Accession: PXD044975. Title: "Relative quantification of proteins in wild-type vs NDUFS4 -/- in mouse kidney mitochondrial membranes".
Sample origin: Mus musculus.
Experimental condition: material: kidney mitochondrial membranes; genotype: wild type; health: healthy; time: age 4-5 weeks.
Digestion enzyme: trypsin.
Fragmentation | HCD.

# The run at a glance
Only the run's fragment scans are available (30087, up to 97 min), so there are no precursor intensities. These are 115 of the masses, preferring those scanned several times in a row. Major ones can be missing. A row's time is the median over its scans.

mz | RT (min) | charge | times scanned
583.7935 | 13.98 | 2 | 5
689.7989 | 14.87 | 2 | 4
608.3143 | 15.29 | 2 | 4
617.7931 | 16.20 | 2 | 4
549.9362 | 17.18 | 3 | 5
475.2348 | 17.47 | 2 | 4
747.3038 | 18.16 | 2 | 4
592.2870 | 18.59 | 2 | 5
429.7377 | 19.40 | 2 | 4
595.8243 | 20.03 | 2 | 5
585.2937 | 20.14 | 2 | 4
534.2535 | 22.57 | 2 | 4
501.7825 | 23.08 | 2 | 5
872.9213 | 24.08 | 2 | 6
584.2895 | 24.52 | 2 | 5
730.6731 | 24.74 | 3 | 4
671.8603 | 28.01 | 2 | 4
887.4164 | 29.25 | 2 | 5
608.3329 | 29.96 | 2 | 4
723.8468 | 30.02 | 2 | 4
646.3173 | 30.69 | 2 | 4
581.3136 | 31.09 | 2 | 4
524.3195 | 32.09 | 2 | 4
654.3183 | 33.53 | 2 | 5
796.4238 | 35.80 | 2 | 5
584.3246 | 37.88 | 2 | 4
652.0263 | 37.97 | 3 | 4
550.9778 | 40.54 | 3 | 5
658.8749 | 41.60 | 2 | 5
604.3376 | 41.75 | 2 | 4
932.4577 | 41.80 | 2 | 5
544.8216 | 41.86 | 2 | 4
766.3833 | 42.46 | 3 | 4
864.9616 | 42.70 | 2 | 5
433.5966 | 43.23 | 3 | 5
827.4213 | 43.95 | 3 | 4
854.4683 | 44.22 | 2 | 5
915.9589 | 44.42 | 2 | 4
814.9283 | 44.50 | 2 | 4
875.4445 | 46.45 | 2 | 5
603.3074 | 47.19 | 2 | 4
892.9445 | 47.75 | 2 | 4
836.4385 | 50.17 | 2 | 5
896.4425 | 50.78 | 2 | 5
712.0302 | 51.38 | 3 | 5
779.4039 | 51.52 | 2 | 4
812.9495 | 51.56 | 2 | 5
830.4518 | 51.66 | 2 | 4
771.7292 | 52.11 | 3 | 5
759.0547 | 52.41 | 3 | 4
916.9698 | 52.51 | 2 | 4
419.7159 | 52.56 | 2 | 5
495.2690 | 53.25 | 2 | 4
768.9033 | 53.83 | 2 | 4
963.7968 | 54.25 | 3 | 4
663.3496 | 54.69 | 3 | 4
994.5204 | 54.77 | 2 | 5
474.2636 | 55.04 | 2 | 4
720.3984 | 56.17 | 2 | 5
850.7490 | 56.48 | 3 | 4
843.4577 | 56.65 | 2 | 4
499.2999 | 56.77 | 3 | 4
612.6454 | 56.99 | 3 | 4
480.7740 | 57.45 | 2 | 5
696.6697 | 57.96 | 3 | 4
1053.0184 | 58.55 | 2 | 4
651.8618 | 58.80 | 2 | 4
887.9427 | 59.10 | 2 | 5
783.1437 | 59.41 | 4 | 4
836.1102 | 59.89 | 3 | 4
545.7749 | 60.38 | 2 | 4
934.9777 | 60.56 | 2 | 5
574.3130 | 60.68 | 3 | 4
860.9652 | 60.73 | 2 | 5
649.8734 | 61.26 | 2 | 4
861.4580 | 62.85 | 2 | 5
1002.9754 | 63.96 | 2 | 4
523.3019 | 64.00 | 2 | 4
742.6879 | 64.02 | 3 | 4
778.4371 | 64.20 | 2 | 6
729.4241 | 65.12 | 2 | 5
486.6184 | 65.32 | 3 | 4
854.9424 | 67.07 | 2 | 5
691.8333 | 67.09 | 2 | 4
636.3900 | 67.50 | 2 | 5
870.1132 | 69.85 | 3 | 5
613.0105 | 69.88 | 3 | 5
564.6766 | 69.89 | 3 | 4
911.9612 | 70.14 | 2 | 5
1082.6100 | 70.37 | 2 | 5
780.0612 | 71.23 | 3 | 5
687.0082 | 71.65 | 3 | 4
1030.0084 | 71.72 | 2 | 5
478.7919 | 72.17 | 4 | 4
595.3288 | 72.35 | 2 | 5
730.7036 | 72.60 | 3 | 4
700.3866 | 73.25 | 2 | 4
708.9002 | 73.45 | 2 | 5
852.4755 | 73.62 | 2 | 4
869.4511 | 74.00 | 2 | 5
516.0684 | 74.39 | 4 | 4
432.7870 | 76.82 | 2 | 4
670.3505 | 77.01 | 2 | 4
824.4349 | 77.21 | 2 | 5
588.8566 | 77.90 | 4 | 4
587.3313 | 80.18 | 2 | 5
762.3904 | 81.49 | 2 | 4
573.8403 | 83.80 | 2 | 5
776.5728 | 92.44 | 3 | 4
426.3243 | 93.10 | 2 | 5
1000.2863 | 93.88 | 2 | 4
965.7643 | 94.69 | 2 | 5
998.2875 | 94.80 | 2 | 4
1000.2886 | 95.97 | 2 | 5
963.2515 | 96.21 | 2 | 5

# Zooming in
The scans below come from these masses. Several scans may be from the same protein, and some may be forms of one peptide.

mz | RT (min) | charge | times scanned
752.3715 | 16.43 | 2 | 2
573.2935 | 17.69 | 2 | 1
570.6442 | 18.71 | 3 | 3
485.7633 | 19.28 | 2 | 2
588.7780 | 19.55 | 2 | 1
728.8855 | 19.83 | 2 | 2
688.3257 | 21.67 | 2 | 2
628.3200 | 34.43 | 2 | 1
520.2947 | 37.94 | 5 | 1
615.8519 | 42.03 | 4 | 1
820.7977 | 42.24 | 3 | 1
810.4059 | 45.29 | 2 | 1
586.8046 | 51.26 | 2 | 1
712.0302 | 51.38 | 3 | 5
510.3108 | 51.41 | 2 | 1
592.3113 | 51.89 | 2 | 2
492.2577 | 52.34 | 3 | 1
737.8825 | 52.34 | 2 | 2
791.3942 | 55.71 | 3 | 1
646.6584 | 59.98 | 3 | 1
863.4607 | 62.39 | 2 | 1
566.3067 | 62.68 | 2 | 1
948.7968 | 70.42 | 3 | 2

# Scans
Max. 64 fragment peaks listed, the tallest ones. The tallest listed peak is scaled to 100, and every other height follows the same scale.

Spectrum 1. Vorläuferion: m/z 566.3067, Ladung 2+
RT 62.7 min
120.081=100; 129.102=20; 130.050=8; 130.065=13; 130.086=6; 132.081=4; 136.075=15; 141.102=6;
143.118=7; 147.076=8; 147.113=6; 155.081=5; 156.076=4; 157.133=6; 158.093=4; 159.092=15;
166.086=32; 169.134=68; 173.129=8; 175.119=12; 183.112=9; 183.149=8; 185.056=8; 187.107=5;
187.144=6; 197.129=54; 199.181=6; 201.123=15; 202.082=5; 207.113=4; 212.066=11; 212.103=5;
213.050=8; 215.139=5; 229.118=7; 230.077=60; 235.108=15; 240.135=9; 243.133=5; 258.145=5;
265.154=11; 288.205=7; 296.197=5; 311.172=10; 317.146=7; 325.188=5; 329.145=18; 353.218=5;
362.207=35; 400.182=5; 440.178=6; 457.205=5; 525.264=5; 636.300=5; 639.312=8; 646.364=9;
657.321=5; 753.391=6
Fragment ions:
y1	166.086
y2	265.154
y3	362.207
b2	230.077
b3	329.145
b4	400.182
b5	457.205
b7	657.321
b2-H2O	212.066
b2-NH3	213.050
b5-NH3	440.178
b7-H2O	639.312
a2	202.082
int PV-CO	169.134
int VT-CO	173.129
int VT-H2O	183.112
int TL-CO	187.144
int PV	197.129
int VT	201.123
int TL	215.139
int GVT-H2O	240.135
int GVT	258.145
F immonium	120.081
Proposed sequence: DNVAGVTLPVF (0.99)
Source protein: V-type proton ATPase subunit D (Atp6v1d, P57746)

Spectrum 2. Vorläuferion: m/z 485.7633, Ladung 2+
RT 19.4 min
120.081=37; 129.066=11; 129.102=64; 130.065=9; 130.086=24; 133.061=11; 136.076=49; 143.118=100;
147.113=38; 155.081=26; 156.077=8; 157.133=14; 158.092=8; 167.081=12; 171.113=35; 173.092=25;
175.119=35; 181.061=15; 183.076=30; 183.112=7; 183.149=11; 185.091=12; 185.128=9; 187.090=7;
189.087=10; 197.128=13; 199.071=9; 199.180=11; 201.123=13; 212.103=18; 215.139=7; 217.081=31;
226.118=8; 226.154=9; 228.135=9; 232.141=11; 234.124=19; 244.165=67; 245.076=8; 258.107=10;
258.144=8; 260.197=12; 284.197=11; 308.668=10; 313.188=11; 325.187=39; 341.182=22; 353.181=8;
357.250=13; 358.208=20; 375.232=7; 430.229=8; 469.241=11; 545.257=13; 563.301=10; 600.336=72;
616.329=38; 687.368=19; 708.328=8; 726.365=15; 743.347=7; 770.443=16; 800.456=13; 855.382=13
Fragment ions:
y1	147.113
y2	244.165
y3	358.208
y5	600.336
y7	770.443
b3	258.107
y1-H2O	129.102
y1-NH3	130.086
y2-H2O	226.154
y3-NH3	341.182
y4-H2O	469.241
b2-H2O	183.076
b4-H2O	353.181
a2	173.092
int GIL	284.197
Proposed sequence: EAGILENPK (0.99)
Source protein: Argininosuccinate synthase (Ass1, P16460)

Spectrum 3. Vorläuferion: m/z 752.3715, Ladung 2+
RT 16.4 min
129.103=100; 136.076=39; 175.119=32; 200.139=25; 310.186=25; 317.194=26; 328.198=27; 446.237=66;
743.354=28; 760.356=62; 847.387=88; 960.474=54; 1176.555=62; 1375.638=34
Fragment ions:
y1	175.119
y3	317.194
y4	446.237
y8	760.356
y9	847.387
y10	960.474
y12	1176.555
y14	1375.638
b2	200.139
b3	328.198
b3-H2O	310.186
Proposed sequence: KAQSELSGAADEAAR (0.99)
Source protein: ATP synthase F(1) complex subunit delta, mitochondrial (Atp5f1d, Q9D3D9)

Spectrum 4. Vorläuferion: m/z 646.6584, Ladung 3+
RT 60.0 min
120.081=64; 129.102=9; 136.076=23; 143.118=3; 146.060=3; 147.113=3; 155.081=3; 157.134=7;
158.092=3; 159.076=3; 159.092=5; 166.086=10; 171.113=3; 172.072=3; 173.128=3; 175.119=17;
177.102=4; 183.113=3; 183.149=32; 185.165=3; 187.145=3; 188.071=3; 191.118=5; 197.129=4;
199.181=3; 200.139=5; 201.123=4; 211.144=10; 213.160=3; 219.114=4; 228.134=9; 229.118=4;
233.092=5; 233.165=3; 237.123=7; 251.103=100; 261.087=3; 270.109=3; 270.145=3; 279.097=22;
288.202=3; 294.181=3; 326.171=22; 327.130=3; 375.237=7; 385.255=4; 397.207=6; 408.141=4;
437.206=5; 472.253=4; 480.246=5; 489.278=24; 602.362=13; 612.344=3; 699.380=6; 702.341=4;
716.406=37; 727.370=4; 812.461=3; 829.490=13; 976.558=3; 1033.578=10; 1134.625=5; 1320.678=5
Fragment ions:
y1	175.119
y2	288.202
y3	375.237
y4	489.278
y5	602.362
y6	716.406
y7	829.490
y8	976.558
y9	1033.578
y10	1134.625
b2	279.097
b3	408.141
y1-NH3	158.092
y4-NH3	472.253
y6-NH3	699.380
y7-NH3	812.461
b2-H2O	261.087
a2	251.103
int TG	159.076
int SL-CO	173.128
int SL-H2O	183.113
int PI-CO	183.149
int IN-CO	200.139
int SL	201.123
int PI	211.144
int IN	228.134
int ID	229.118
int PID	326.171
int PIDA	397.207
F immonium	120.081
Y immonium	136.076
Proposed sequence: DYEPIDATGFININSLR (0.99)
Source protein: Argininosuccinate synthase (Ass1, P16460)

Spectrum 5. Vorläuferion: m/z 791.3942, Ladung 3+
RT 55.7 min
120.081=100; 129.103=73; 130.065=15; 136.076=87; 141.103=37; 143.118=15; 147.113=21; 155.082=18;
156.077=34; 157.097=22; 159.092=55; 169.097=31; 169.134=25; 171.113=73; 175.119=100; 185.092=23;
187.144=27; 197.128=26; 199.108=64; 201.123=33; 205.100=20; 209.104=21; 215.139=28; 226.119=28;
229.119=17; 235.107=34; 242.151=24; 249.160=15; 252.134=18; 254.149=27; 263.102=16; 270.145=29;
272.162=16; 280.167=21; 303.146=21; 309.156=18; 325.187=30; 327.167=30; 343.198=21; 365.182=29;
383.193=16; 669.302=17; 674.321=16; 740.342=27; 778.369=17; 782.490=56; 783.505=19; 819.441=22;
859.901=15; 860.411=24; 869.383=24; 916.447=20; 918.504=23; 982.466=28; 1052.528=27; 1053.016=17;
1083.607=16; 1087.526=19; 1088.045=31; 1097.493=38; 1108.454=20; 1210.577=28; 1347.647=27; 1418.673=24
Fragment ions:
y1	175.119
y5	669.302
y6	740.342
y7	869.383
y8	982.466
y9	1097.493
y10	1210.577
y11	1347.647
y11++	674.321
y12	1418.673
y13++	778.369
y14++	859.901
y15++	916.447
b2	199.108
b3	270.145
b4	327.167
b3-H2O	252.134
b4-H2O	309.156
a2	171.113
a3	242.151
int PA-CO	141.103
int PA	169.097
int TI-CO	187.144
int TI-H2O	197.128
int LD-CO	201.123
int HA	209.104
int TI	215.139
int PAG	226.119
int LD	229.119
int GTI-H2O	254.149
int GTI	272.162
int AGTI	343.198
F immonium	120.081
Y immonium	136.076
y14++ isotope	860.411
Proposed sequence: TPAGTILYHAHLDIEAFTMDR (0.99)
Source protein: Argininosuccinate synthase (Ass1, P16460)

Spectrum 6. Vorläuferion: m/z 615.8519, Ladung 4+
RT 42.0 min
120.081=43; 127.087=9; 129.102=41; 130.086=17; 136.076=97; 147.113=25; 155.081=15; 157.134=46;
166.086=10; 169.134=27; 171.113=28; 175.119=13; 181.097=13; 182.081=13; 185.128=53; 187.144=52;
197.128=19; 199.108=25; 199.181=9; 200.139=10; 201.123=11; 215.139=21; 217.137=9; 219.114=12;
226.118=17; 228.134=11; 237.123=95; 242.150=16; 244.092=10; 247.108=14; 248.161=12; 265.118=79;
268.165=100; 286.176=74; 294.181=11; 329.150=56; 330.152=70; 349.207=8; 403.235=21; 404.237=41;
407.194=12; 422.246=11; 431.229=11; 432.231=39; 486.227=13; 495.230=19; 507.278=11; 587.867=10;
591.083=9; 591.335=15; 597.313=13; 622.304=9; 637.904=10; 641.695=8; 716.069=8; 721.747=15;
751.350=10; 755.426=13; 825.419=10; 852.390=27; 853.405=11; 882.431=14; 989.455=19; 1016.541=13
Fragment ions:
y1	147.113
y2	248.161
y3	349.207
y5	507.278
y6	622.304
y7	751.350
y8	852.390
y9	989.455
y9++	495.230
y20+++	721.747
y21+++	755.426
y22++++	591.083
b2	197.128
b11++	587.867
y1-H2O	129.102
y1-NH3	130.086
y9-H2O++	486.227
a2	169.134
y22++++ isotope	591.335
Proposed sequence: VPTLQVLRPGLVVVHTEDGTTTK (0.99)
Source protein: ATP synthase F(1) complex subunit delta, mitochondrial (Atp5f1d, Q9D3D9)

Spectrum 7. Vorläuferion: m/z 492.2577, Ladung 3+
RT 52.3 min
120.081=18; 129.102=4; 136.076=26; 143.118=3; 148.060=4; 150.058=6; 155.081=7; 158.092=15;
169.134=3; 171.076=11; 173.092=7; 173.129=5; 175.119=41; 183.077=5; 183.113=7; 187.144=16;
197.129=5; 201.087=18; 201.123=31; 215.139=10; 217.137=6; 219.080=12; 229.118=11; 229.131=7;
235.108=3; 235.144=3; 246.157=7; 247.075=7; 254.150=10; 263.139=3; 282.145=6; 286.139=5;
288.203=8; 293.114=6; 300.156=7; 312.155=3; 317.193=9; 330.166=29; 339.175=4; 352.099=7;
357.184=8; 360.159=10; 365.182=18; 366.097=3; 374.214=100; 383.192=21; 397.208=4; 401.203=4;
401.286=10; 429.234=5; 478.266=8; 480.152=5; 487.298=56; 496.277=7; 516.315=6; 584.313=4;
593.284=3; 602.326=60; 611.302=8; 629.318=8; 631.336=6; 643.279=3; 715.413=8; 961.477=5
Fragment ions:
y1	175.119
y2	246.157
y3	317.193
y4	374.214
y5	487.298
y6	602.326
y7	715.413
y9	961.477
b2	201.087
b3	300.156
b4	401.203
b6	629.318
y1-NH3	158.092
y2-NH3	229.131
y6-H2O	584.313
b2-H2O	183.077
b3-H2O	282.145
b4-H2O	383.192
b5-H2O	496.277
b6-H2O	611.302
a2	173.092
int VT-CO	173.129
int VT-H2O	183.113
int TL-CO	187.144
int TL-H2O	197.129
int VT	201.123
int TL	215.139
int DM-CO	219.080
int LD	229.118
int DM	247.075
int DLG	286.139
int TLD-H2O	312.155
int TLD	330.166
int LDM	360.159
int VTLD	429.234
Proposed sequence: EAVTLDMLDLGAAR (0.99)
Source protein: ATP synthase F(1) complex subunit delta, mitochondrial (Atp5f1d, Q9D3D9)

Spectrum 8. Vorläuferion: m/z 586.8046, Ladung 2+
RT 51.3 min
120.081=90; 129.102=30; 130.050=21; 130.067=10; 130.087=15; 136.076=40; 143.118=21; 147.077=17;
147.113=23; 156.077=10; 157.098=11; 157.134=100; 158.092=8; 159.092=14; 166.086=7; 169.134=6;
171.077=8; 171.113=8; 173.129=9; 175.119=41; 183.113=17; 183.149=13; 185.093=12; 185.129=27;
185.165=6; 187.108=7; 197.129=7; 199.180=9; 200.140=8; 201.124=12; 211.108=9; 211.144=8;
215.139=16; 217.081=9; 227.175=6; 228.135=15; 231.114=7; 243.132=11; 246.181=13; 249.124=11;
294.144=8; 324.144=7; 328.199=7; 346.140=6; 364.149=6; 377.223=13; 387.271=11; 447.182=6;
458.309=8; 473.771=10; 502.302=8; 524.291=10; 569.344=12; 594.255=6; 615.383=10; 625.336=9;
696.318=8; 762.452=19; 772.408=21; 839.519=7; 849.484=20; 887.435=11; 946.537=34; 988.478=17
Fragment ions:
y1	147.113
y2	246.181
y3	377.223
y4	524.291
y5	625.336
y6	772.408
y7	887.435
y8	988.478
b2	185.129
y1-H2O	129.102
y1-NH3	130.087
a2	157.134
int TDF-H2O	346.140
int TDF	364.149
F immonium	120.081
Proposed sequence: ALTDFTFMVK (0.99)
Source protein: Propionyl-CoA carboxylase beta chain, mitochondrial (Pccb, Q99MN9)

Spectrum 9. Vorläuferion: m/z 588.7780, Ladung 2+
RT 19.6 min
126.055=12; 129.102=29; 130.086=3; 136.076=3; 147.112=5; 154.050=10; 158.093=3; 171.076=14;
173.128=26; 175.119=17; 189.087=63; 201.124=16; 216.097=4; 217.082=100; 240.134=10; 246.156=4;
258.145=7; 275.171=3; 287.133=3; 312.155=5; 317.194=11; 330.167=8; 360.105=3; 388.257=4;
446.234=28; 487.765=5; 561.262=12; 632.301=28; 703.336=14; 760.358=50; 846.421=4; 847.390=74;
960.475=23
Against scan 3, the neutral mass is about 327.19 Da lighter. Shared peaks include scan 3's y1, y3, y4, y8, y9 and y10.
Fragment ions:
y1	175.119
y2	246.156
y3	317.194
y4	446.234
y5	561.262
y6	632.301
y7	703.336
y8	760.358
y9	847.390
y10	960.475
b2	217.082
b3	330.167
y1-NH3	158.093
b3-H2O	312.155
a2	189.087
int LS-CO	173.128
int LS	201.124
int SGA	216.097
int LSG-H2O	240.134
int LSG	258.145
int SGAA	287.133
Proposed sequence: SELSGAADEAAR (0.99)
Source protein: ATP synthase F(1) complex subunit delta, mitochondrial (Atp5f1d, Q9D3D9)

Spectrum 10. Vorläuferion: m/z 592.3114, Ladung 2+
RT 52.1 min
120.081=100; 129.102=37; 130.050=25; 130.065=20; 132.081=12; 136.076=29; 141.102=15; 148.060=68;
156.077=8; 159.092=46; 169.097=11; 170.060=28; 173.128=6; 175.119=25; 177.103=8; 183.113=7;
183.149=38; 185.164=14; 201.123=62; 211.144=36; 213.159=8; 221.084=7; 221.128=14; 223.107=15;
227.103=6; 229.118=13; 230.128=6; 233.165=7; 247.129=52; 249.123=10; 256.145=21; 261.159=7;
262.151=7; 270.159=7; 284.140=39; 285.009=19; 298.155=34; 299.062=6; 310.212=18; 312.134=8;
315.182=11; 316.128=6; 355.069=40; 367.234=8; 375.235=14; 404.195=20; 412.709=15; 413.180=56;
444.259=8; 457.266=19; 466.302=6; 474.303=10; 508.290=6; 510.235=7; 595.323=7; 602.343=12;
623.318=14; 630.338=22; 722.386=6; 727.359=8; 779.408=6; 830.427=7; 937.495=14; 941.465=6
Fragment ions:
y1	148.060
y2	247.129
y4	457.266
b2	315.182
b5	727.359
b6++	412.709
b7	937.495
y1-H2O	130.050
y2-H2O	229.118
b2-NH3	298.155
b6-NH3++	404.195
int PLV	310.212
int PWE	413.180
int PWEP	510.235
int PWEPL	623.318
int PWEPLV	722.386
W immonium	159.092
Proposed sequence: WKPWEPLVE (0.99)
Source protein: NADH dehydrogenase [ubiquinone] 1 alpha subcomplex subunit 5 (Ndufa5, Q9CPP6)

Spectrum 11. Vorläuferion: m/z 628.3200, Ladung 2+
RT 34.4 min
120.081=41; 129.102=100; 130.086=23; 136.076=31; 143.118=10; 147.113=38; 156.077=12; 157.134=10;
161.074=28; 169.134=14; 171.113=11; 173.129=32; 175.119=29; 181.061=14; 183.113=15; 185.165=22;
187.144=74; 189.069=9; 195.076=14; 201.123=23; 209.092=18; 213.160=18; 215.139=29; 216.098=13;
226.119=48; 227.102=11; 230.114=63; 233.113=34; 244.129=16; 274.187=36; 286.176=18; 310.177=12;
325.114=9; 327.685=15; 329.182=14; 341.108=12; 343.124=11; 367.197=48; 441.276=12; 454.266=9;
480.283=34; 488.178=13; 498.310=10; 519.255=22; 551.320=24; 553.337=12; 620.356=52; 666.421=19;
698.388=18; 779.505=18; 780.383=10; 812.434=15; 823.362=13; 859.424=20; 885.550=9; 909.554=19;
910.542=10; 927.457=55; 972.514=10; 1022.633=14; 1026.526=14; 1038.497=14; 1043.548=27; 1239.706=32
Fragment ions:
y1	147.113
y7	780.383
y8	927.457
y9	1026.526
b2	230.114
b3	329.182
y1-H2O	129.102
y1-NH3	130.086
F immonium	120.081
Proposed sequence: TQVFFDSANVK (0.70)
Source protein: ATP synthase F(1) complex subunit delta, mitochondrial (Atp5f1d, Q9D3D9), if the peptide is right

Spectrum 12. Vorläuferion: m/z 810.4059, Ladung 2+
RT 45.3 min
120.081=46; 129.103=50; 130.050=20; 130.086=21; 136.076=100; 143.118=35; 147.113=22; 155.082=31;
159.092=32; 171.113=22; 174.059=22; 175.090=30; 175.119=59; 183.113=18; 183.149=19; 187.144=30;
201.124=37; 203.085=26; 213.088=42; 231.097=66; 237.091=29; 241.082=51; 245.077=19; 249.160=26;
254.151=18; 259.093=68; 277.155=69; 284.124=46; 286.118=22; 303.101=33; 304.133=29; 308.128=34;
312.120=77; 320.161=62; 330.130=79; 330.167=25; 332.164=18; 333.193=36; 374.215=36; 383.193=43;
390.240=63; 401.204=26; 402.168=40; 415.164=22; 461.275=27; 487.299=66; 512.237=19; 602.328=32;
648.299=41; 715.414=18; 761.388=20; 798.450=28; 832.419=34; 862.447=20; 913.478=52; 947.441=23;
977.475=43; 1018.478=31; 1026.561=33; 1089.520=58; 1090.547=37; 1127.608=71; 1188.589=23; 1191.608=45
Compared with scan 7, this peptide measures about 145.05 Da heavier. Shared peaks include scan 7's y1, y4, y5, y6 and y7.
Fragment ions:
y1	175.119
y4	374.215
y5	487.299
y6	602.328
y7	715.414
y8	862.447
y9	977.475
y11	1191.608
b2	259.093
b3	330.130
b9	1018.478
y8-CH4SO	798.450
y9-CH4SO	913.478
y10-CH4SO	1026.561
y11-CH4SO	1127.608
b2-H2O	241.082
b3-H2O	312.120
b5-H2O	512.237
a2	231.097
int TLD	330.167
int EAVT	401.204
Proposed sequence: EEAVTLDM(+15.99)LDLGAAR (0.90)
Source protein: ATP synthase F(1) complex subunit delta, mitochondrial (Atp5f1d, Q9D3D9)

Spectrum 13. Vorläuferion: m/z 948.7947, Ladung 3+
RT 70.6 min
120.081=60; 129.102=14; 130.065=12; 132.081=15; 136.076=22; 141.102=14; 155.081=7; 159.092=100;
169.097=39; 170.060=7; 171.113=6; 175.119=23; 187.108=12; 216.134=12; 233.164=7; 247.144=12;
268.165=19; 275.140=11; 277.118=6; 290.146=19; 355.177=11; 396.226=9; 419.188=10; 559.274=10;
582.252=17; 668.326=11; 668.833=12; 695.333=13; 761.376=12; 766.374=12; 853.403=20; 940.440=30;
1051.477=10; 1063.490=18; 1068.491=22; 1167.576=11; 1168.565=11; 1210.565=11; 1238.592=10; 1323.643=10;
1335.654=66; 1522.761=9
Fragment ions:
y1	175.119
y2	290.146
y3	419.188
y4	582.252
y5	695.333
y6	766.374
y7	853.403
y8	940.440
y9	1068.491
y10	1167.576
y11	1238.592
y12	1335.654
y12++	668.326
y13++	761.376
b5	559.274
b9	1063.490
b10	1210.565
b11	1323.643
y9-NH3	1051.477
a2	187.108
int PA-CO	141.102
int PA	169.097
int AV	171.113
int SK	216.134
int FV	247.144
int PAV	268.165
int EF	277.118
int WPA	355.177
int PAVQ	396.226
F immonium	120.081
Y immonium	136.076
W immonium	159.092
y12++ isotope	668.833
Proposed sequence: DVSKEFVEEFIWPAVQSSALYEDR (0.99)
Source protein: Argininosuccinate synthase (Ass1, P16460)

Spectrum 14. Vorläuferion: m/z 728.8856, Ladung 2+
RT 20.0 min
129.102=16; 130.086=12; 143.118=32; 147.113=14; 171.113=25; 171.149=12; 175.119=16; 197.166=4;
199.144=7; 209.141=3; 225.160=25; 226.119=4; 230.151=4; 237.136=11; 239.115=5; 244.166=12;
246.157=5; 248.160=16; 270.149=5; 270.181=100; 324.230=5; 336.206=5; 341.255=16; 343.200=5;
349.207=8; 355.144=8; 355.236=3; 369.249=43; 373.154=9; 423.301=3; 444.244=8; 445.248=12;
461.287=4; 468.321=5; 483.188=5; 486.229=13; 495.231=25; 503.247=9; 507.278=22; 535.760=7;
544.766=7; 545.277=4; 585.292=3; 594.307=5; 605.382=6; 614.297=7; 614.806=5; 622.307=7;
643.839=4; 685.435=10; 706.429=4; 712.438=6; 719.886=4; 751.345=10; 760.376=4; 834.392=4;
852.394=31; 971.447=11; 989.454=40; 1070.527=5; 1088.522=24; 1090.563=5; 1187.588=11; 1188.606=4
Against scan 6, the neutral mass is about 1003.62 Da lighter. Recurring here: scan 6's y2, y3, y5, y6, y7, y8, y9 and y9++.
Fragment ions:
y1	147.113
y2	248.160
y3	349.207
y5	507.278
y6	622.307
y7	751.345
y8	852.394
y9	989.454
y9++	495.231
y10	1088.522
y10++	544.766
y11	1187.588
y11++	594.307
y12++	643.839
b2	171.113
b3	270.181
b4	369.249
b5	468.321
b6	605.382
b7	706.429
y1-H2O	129.102
y1-NH3	130.086
y2-H2O	230.151
y8-H2O	834.392
y9-H2O	971.447
y9-H2O++	486.229
y10-H2O++	535.760
y11-H2O++	585.292
b11-H2O	1090.563
a2	143.118
a4	341.255
precursor-H2O++	719.886
int VV-CO	171.149
int VV	199.144
int VH-CO	209.141
int VH	237.136
int HT	239.115
int VVH	336.206
int HTED	483.188
Proposed sequence: GLVVVHTEDGTTTK (0.99)
Source protein: ATP synthase F(1) complex subunit delta, mitochondrial (Atp5f1d, Q9D3D9)

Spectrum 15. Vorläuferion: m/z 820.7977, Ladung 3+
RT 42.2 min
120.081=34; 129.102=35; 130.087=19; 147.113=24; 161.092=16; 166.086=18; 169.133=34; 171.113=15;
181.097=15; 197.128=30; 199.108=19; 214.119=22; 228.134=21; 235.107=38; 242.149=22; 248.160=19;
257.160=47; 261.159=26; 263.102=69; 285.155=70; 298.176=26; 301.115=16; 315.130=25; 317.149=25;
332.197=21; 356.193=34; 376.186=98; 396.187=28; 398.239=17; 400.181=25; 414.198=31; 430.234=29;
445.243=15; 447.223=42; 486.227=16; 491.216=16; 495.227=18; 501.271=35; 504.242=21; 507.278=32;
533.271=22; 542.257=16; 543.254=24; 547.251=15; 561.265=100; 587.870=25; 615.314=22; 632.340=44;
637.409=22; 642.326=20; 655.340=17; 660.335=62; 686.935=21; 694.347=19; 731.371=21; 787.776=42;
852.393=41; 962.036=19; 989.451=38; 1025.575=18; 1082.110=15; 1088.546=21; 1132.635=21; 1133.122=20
The same neutral mass as scan 6, in a different charge state and at about the same time. Shared peaks include that scan's b2, b11++, y1, y2, y5, y8, y9 and y9++.
Fragment ions:
y1	147.113
y2	248.160
y5	507.278
y8	852.393
y9	989.451
y9++	495.227
y19++	1025.575
y20++	1082.110
y21++	1132.635
y22+++	787.776
b2	197.128
b3	298.176
b11++	587.870
b12++	637.409
b13++	686.935
y1-H2O	129.102
y1-NH3	130.087
y9-H2O++	486.227
a2	169.133
Proposed sequence: VPTLQVLRPGLVVVHTEDGTTTK (0.99)
Source protein: ATP synthase F(1) complex subunit delta, mitochondrial (Atp5f1d, Q9D3D9)

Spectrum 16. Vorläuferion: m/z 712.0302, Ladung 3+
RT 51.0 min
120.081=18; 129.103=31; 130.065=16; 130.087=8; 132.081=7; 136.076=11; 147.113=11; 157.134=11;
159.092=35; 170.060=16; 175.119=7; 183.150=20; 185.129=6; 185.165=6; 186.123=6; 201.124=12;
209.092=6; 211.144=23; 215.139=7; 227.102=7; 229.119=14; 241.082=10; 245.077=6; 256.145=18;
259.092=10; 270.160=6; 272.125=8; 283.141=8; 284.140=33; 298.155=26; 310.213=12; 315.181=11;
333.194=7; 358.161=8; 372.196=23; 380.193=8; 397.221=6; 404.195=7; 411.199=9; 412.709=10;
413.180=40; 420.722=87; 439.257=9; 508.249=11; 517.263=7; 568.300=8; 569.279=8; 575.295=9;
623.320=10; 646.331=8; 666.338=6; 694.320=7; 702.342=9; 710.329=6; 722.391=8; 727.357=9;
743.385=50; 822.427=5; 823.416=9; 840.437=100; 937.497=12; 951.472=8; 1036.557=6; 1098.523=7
Compared with scan 10, the neutral mass is about 950.46 Da heavier. Recurring here: scan 10's b2, b5, b6++ and b7. Moved by the same mass: scan 10's y1 to 1098.523 (y9 here).
Fragment ions:
y1	147.113
y2	333.194
y4	575.295
y5	646.331
y6	743.385
y6++	372.196
y7	840.437
y7++	420.722
y9	1098.523
b2	315.181
b5	727.357
b6++	412.709
b7	937.497
b8	1036.557
y1-H2O	129.103
y1-NH3	130.087
y7-NH3	823.416
y8-H2O	951.472
b2-NH3	298.155
b5-NH3	710.329
b6-NH3++	404.195
int PL-CO	183.150
int VE-CO	201.124
int EP-H2O	209.092
int PL	211.144
int EP	227.102
int VE	229.119
int EE-H2O	241.082
int PW-CO	256.145
int EE	259.092
int PAN	283.141
int PW	284.140
int PLV	310.213
int VEE	358.161
int PPAN	380.193
int PANQ	411.199
int PWE	413.180
int EPLV	439.257
int PPANQ	508.249
int PLVEE	568.300
int PWEPL	623.320
int PWEPLV	722.391
W immonium	159.092
Proposed sequence: WKPWEPLVEEPPANQWK (0.99)
Source protein: NADH dehydrogenase [ubiquinone] 1 alpha subcomplex subunit 5 (Ndufa5, Q9CPP6)

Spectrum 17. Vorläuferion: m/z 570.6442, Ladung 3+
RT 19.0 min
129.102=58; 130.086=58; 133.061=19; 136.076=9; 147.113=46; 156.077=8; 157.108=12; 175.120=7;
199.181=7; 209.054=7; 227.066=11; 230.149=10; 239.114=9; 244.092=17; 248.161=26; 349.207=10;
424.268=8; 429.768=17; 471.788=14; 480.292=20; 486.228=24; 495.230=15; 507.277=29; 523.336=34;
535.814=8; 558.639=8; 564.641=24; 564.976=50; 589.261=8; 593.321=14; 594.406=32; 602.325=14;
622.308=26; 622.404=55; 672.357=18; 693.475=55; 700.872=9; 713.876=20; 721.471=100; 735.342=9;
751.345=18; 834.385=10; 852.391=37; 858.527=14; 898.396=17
Relative to scan 14, this peptide measures about 253.15 Da heavier. Shared peaks include that scan's y1, y2, y3, y5, y6, y7, y8 and y9++. Shifted by that mass: that scan's b2 to 424.268 (b4 here), b3 to 523.336 (b5 here), b4 to 622.404 (b6 here), b5 to 721.471 (b7 here), b6 to 858.527 (b8 here).
Fragment ions:
y1	147.113
y2	248.161
y3	349.207
y5	507.277
y6	622.308
y7	751.345
y8	852.391
y9++	495.230
b4	424.268
b5	523.336
b6	622.404
b7	721.471
b8	858.527
b8++	429.768
b9++	480.292
b11++	602.325
y1-H2O	129.102
y1-NH3	130.086
y2-H2O	230.149
y8-H2O	834.385
y9-H2O++	486.228
b10-H2O++	535.814
b11-H2O++	593.321
b13-H2O++	672.357
a6	594.406
a7	693.475
precursor-H2O+++	564.641
precursor-NH3+++	564.976
int HT	239.114
Proposed sequence: RPGLVVVHTEDGTTTK (0.99)
Source protein: ATP synthase F(1) complex subunit delta, mitochondrial (Atp5f1d, Q9D3D9)

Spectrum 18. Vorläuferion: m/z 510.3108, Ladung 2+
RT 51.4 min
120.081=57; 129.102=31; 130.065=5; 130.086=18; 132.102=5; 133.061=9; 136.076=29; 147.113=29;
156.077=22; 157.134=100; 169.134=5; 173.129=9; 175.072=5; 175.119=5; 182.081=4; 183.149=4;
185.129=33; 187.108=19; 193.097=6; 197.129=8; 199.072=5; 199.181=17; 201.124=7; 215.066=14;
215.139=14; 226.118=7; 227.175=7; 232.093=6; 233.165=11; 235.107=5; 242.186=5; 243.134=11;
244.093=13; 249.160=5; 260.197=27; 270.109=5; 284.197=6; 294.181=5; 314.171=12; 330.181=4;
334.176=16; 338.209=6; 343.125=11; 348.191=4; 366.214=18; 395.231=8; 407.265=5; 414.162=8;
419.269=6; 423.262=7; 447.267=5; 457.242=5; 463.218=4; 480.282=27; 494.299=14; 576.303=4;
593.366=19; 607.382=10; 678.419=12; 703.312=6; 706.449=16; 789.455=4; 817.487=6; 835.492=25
Fragment ions:
y1	147.113
y2	260.197
y3	423.262
y4	480.282
y5	593.366
y6	706.449
y7	835.492
b2	185.129
b3	314.171
y1-H2O	129.102
y1-NH3	130.086
y2-H2O	242.186
y7-H2O	817.487
a2	157.134
int LL-CO	199.181
int LE-CO	215.139
int LL	227.175
int LE	243.134
int LLG	284.197
int LGY	334.176
Y immonium	136.076
Proposed sequence: ALELLGYLK (0.99)
Source protein: Small ribosomal subunit protein mS29 (Dap3, Q9ER88)

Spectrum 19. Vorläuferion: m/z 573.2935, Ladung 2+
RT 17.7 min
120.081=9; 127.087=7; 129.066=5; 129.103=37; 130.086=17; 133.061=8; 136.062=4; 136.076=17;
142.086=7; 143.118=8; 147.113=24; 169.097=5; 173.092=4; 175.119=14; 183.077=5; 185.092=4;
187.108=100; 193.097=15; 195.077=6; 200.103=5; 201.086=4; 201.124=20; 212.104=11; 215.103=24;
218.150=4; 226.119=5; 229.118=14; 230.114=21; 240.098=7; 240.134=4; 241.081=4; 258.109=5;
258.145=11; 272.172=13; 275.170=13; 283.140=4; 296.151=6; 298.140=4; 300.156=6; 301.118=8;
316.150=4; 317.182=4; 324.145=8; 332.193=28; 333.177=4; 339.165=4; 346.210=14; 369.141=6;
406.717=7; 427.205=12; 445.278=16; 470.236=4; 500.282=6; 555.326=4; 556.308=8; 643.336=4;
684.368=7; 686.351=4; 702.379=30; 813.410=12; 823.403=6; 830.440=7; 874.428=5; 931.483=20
Fragment ions:
y1	147.113
y2	218.150
y3	275.170
y4	332.193
y5	445.278
y7	702.379
y8	830.440
y9	931.483
b2	215.103
b3	316.150
y1-H2O	129.103
y1-NH3	130.086
y2-NH3	201.124
y3-NH3	258.145
y6-NH3	556.308
y7-H2O	684.368
y8-NH3	813.410
y8-H2O++	406.717
b3-H2O	298.140
a2	187.108
int GA	129.066
int TQ-H2O	212.104
int TQ	230.114
int QE-H2O	240.098
int QE	258.109
Proposed sequence: DVTQEQLGGAK (0.99)
Source protein: Propionyl-CoA carboxylase beta chain, mitochondrial (Pccb, Q99MN9)

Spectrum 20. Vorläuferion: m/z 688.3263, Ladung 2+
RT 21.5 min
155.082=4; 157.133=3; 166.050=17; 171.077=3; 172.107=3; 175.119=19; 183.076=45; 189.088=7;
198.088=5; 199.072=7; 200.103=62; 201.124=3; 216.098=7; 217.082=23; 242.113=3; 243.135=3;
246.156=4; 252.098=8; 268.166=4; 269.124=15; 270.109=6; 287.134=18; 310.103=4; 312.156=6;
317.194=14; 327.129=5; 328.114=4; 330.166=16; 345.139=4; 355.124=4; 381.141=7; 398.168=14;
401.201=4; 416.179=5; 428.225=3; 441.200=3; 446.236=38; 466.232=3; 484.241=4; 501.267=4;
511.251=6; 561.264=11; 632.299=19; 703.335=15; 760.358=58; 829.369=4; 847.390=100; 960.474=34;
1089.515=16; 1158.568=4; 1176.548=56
Relative to scan 3, this peptide measures about 128.09 Da lighter. The peaks in common include that scan's y1, y3, y4, y8, y9, y10 and y12. Moved by the same mass: that scan's b3 to 200.103 (b2 here).
Fragment ions:
y1	175.119
y2	246.156
y3	317.194
y4	446.236
y5	561.264
y6	632.299
y7	703.335
y8	760.358
y9	847.390
y10	960.474
y11	1089.515
y12	1176.548
b2	200.103
b3	287.134
b4	416.179
y4-H2O	428.225
b2-NH3	183.076
b3-H2O	269.124
b3-NH3	270.109
b4-H2O	398.168
b5-H2O	511.251
a2	172.107
int SE-CO	189.088
int QS-H2O	198.088
int SE-H2O	199.072
int LS	201.124
int QS	216.098
int SE	217.082
int EL	243.135
int SEL-H2O	312.156
int QSE-H2O	327.129
int SEL	330.166
int QSE	345.139
Proposed sequence: AQSELSGAADEAAR (0.99)
Source protein: ATP synthase F(1) complex subunit delta, mitochondrial (Atp5f1d, Q9D3D9)

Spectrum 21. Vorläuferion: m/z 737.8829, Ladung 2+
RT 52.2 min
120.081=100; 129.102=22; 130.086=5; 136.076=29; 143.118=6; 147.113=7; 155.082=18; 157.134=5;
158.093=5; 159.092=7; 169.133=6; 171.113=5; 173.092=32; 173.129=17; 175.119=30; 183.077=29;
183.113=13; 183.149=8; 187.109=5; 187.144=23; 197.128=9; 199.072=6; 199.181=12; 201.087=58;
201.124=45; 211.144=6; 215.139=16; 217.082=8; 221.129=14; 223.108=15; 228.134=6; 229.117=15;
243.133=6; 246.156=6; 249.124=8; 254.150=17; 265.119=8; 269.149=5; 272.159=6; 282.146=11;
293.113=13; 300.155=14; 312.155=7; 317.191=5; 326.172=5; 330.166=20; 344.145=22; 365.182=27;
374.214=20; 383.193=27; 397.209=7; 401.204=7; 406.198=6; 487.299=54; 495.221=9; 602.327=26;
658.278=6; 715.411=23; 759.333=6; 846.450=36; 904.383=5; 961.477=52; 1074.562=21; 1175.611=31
Same neutral mass as scan 7, in a different charge state and at about the same time. Recurring here: that scan's y1, y2, y3, y4, y5, y6, y7 and y9.
Fragment ions:
y1	175.119
y2	246.156
y3	317.191
y4	374.214
y5	487.299
y6	602.327
y7	715.411
y8	846.450
y9	961.477
y10	1074.562
y11	1175.611
b2	201.087
b3	300.155
b4	401.204
y1-NH3	158.093
b2-H2O	183.077
b3-H2O	282.146
b4-H2O	383.193
a2	173.092
a3	272.159
int AV-CO	143.118
int AV	171.113
int VT-CO	173.129
int VT-H2O	183.113
int TL-CO	187.144
int TL-H2O	197.128
int VT	201.124
int TL	215.139
int LD	229.117
int TLD-H2O	312.155
int TLD	330.166
Proposed sequence: EAVTLDMLDLGAAR (0.99)
Source protein: ATP synthase F(1) complex subunit delta, mitochondrial (Atp5f1d, Q9D3D9)

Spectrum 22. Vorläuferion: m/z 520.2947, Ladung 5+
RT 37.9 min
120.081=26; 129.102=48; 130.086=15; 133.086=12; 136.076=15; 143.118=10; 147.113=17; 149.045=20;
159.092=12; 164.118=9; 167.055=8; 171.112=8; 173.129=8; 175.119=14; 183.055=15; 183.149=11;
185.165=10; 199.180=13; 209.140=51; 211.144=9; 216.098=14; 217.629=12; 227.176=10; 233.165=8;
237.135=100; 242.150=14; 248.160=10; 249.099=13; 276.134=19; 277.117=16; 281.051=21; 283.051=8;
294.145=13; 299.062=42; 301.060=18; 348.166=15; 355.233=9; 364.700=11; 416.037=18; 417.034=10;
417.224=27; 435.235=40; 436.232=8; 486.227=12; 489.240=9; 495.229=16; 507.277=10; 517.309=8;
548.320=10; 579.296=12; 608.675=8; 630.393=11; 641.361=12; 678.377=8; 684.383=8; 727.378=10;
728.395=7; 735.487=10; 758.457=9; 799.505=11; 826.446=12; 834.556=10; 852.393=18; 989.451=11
Compared with scan 6, this peptide measures about 137.06 Da heavier. The peaks in common include that scan's y1, y2, y5, y8, y9 and y9++.
Fragment ions:
y1	147.113
y2	248.160
y5	507.277
y8	852.393
y9	989.451
y9++	495.229
y18+++	641.361
b2	237.135
b4	435.235
b5	548.320
y1-H2O	129.102
y1-NH3	130.086
y9-H2O++	486.227
b4-H2O	417.224
a2	209.140
Proposed sequence: HVPTLQVLRPGLVVVHTEDGTTTK (0.90)
Source protein: ATP synthase F(1) complex subunit delta, mitochondrial (Atp5f1d, Q9D3D9)

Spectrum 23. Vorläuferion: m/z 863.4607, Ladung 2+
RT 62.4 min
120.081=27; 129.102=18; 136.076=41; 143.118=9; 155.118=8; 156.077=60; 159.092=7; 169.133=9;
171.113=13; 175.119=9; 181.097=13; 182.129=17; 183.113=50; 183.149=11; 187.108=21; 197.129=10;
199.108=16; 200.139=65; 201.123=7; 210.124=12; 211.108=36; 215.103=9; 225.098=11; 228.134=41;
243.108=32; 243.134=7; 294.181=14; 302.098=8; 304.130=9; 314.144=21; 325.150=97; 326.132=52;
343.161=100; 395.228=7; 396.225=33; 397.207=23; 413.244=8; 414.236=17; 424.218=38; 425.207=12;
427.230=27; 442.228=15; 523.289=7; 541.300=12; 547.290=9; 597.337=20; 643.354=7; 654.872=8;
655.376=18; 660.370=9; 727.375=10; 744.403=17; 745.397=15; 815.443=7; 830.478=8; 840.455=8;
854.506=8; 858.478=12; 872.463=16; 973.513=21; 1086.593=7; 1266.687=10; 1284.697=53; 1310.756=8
Fragment ions:
y1	156.077
y2	243.108
y3	314.144
y4	427.230
y6	597.337
y7	744.403
y8	815.443
y9	872.463
y10	973.513
y11	1086.593
y13	1284.697
b2	228.134
b3	343.161
b4	442.228
y2-H2O	225.098
y13-H2O	1266.687
b2-H2O	210.124
b2-NH3	211.108
b3-H2O	325.150
b3-NH3	326.132
b4-H2O	424.218
b4-NH3	425.207
a2	200.139
a4	414.236
int GI-CO	143.118
int VP-CO	169.133
int GI	171.113
int PT-H2O	181.097
int VD-CO	187.108
int VP	197.129
int PT	199.108
int VD	215.103
int PTLTGA	541.300
F immonium	120.081
Proposed sequence: QVDVPTLTGAFGILASH (0.99)
Source protein: ATP synthase F(1) complex subunit delta, mitochondrial (Atp5f1d, Q9D3D9)

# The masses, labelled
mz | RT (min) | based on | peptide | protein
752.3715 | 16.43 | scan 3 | KAQSELSGAADEAAR | Atp5f1d
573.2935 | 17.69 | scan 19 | DVTQEQLGGAK | Pccb
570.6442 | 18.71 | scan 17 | RPGLVVVHTEDGTTTK | Atp5f1d
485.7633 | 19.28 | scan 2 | EAGILENPK | Ass1
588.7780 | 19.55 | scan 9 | SELSGAADEAAR | Atp5f1d
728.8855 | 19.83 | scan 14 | GLVVVHTEDGTTTK | Atp5f1d
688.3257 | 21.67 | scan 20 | AQSELSGAADEAAR | Atp5f1d
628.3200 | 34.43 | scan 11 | TQVFFDSANVK (uncertain) | Atp5f1d, if the peptide is right
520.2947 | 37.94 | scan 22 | HVPTLQVLRPGLVVVHTEDGTTTK | Atp5f1d
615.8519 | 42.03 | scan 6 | VPTLQVLRPGLVVVHTEDGTTTK | Atp5f1d
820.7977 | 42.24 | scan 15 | VPTLQVLRPGLVVVHTEDGTTTK | Atp5f1d
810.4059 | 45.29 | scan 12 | EEAVTLDM(+15.99)LDLGAAR | Atp5f1d
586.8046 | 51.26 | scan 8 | ALTDFTFMVK | Pccb
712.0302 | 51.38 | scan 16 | WKPWEPLVEEPPANQWK | Ndufa5
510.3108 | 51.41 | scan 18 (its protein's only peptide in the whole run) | ALELLGYLK | Dap3 (rests on one peptide)
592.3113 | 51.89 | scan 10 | WKPWEPLVE | Ndufa5
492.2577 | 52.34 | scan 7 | EAVTLDMLDLGAAR | Atp5f1d
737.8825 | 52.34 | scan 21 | EAVTLDMLDLGAAR | Atp5f1d
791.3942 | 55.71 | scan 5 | TPAGTILYHAHLDIEAFTMDR | Ass1
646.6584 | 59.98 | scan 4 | DYEPIDATGFININSLR | Ass1
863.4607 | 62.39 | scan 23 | QVDVPTLTGAFGILASH | Atp5f1d
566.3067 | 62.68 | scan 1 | DNVAGVTLPVF | Atp6v1d
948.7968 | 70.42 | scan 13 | DVSKEFVEEFIWPAVQSSALYEDR | Ass1

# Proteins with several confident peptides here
- Scans 2, 4, 5 and 13: 4 peptides of Argininosuccinate synthase (Ass1, P16460). These scans cover residues 63-86, 191-199, 284-304 and 382-398 of its 412 residues.
- Scans 3, 6, 7, 9, 12, 14, 15, 17, 20, 21, 22 and 23: 10 peptides of ATP synthase F(1) complex subunit delta, mitochondrial (Atp5f1d, Q9D3D9). These scans cover residues 57-96, 117-131 and 136-150 of its 168 residues. Scan 11 may belong here too.
- Scans 8 and 19: 2 peptides of Propionyl-CoA carboxylase beta chain, mitochondrial (Pccb, Q99MN9). These scans cover residues 211-220 and 240-250 of its 541 residues.
- Scans 10 and 16: 2 peptides of NADH dehydrogenase [ubiquinone] 1 alpha subcomplex subunit 5 (Ndufa5, Q9CPP6). These scans cover residues 97-113 of its 116 residues.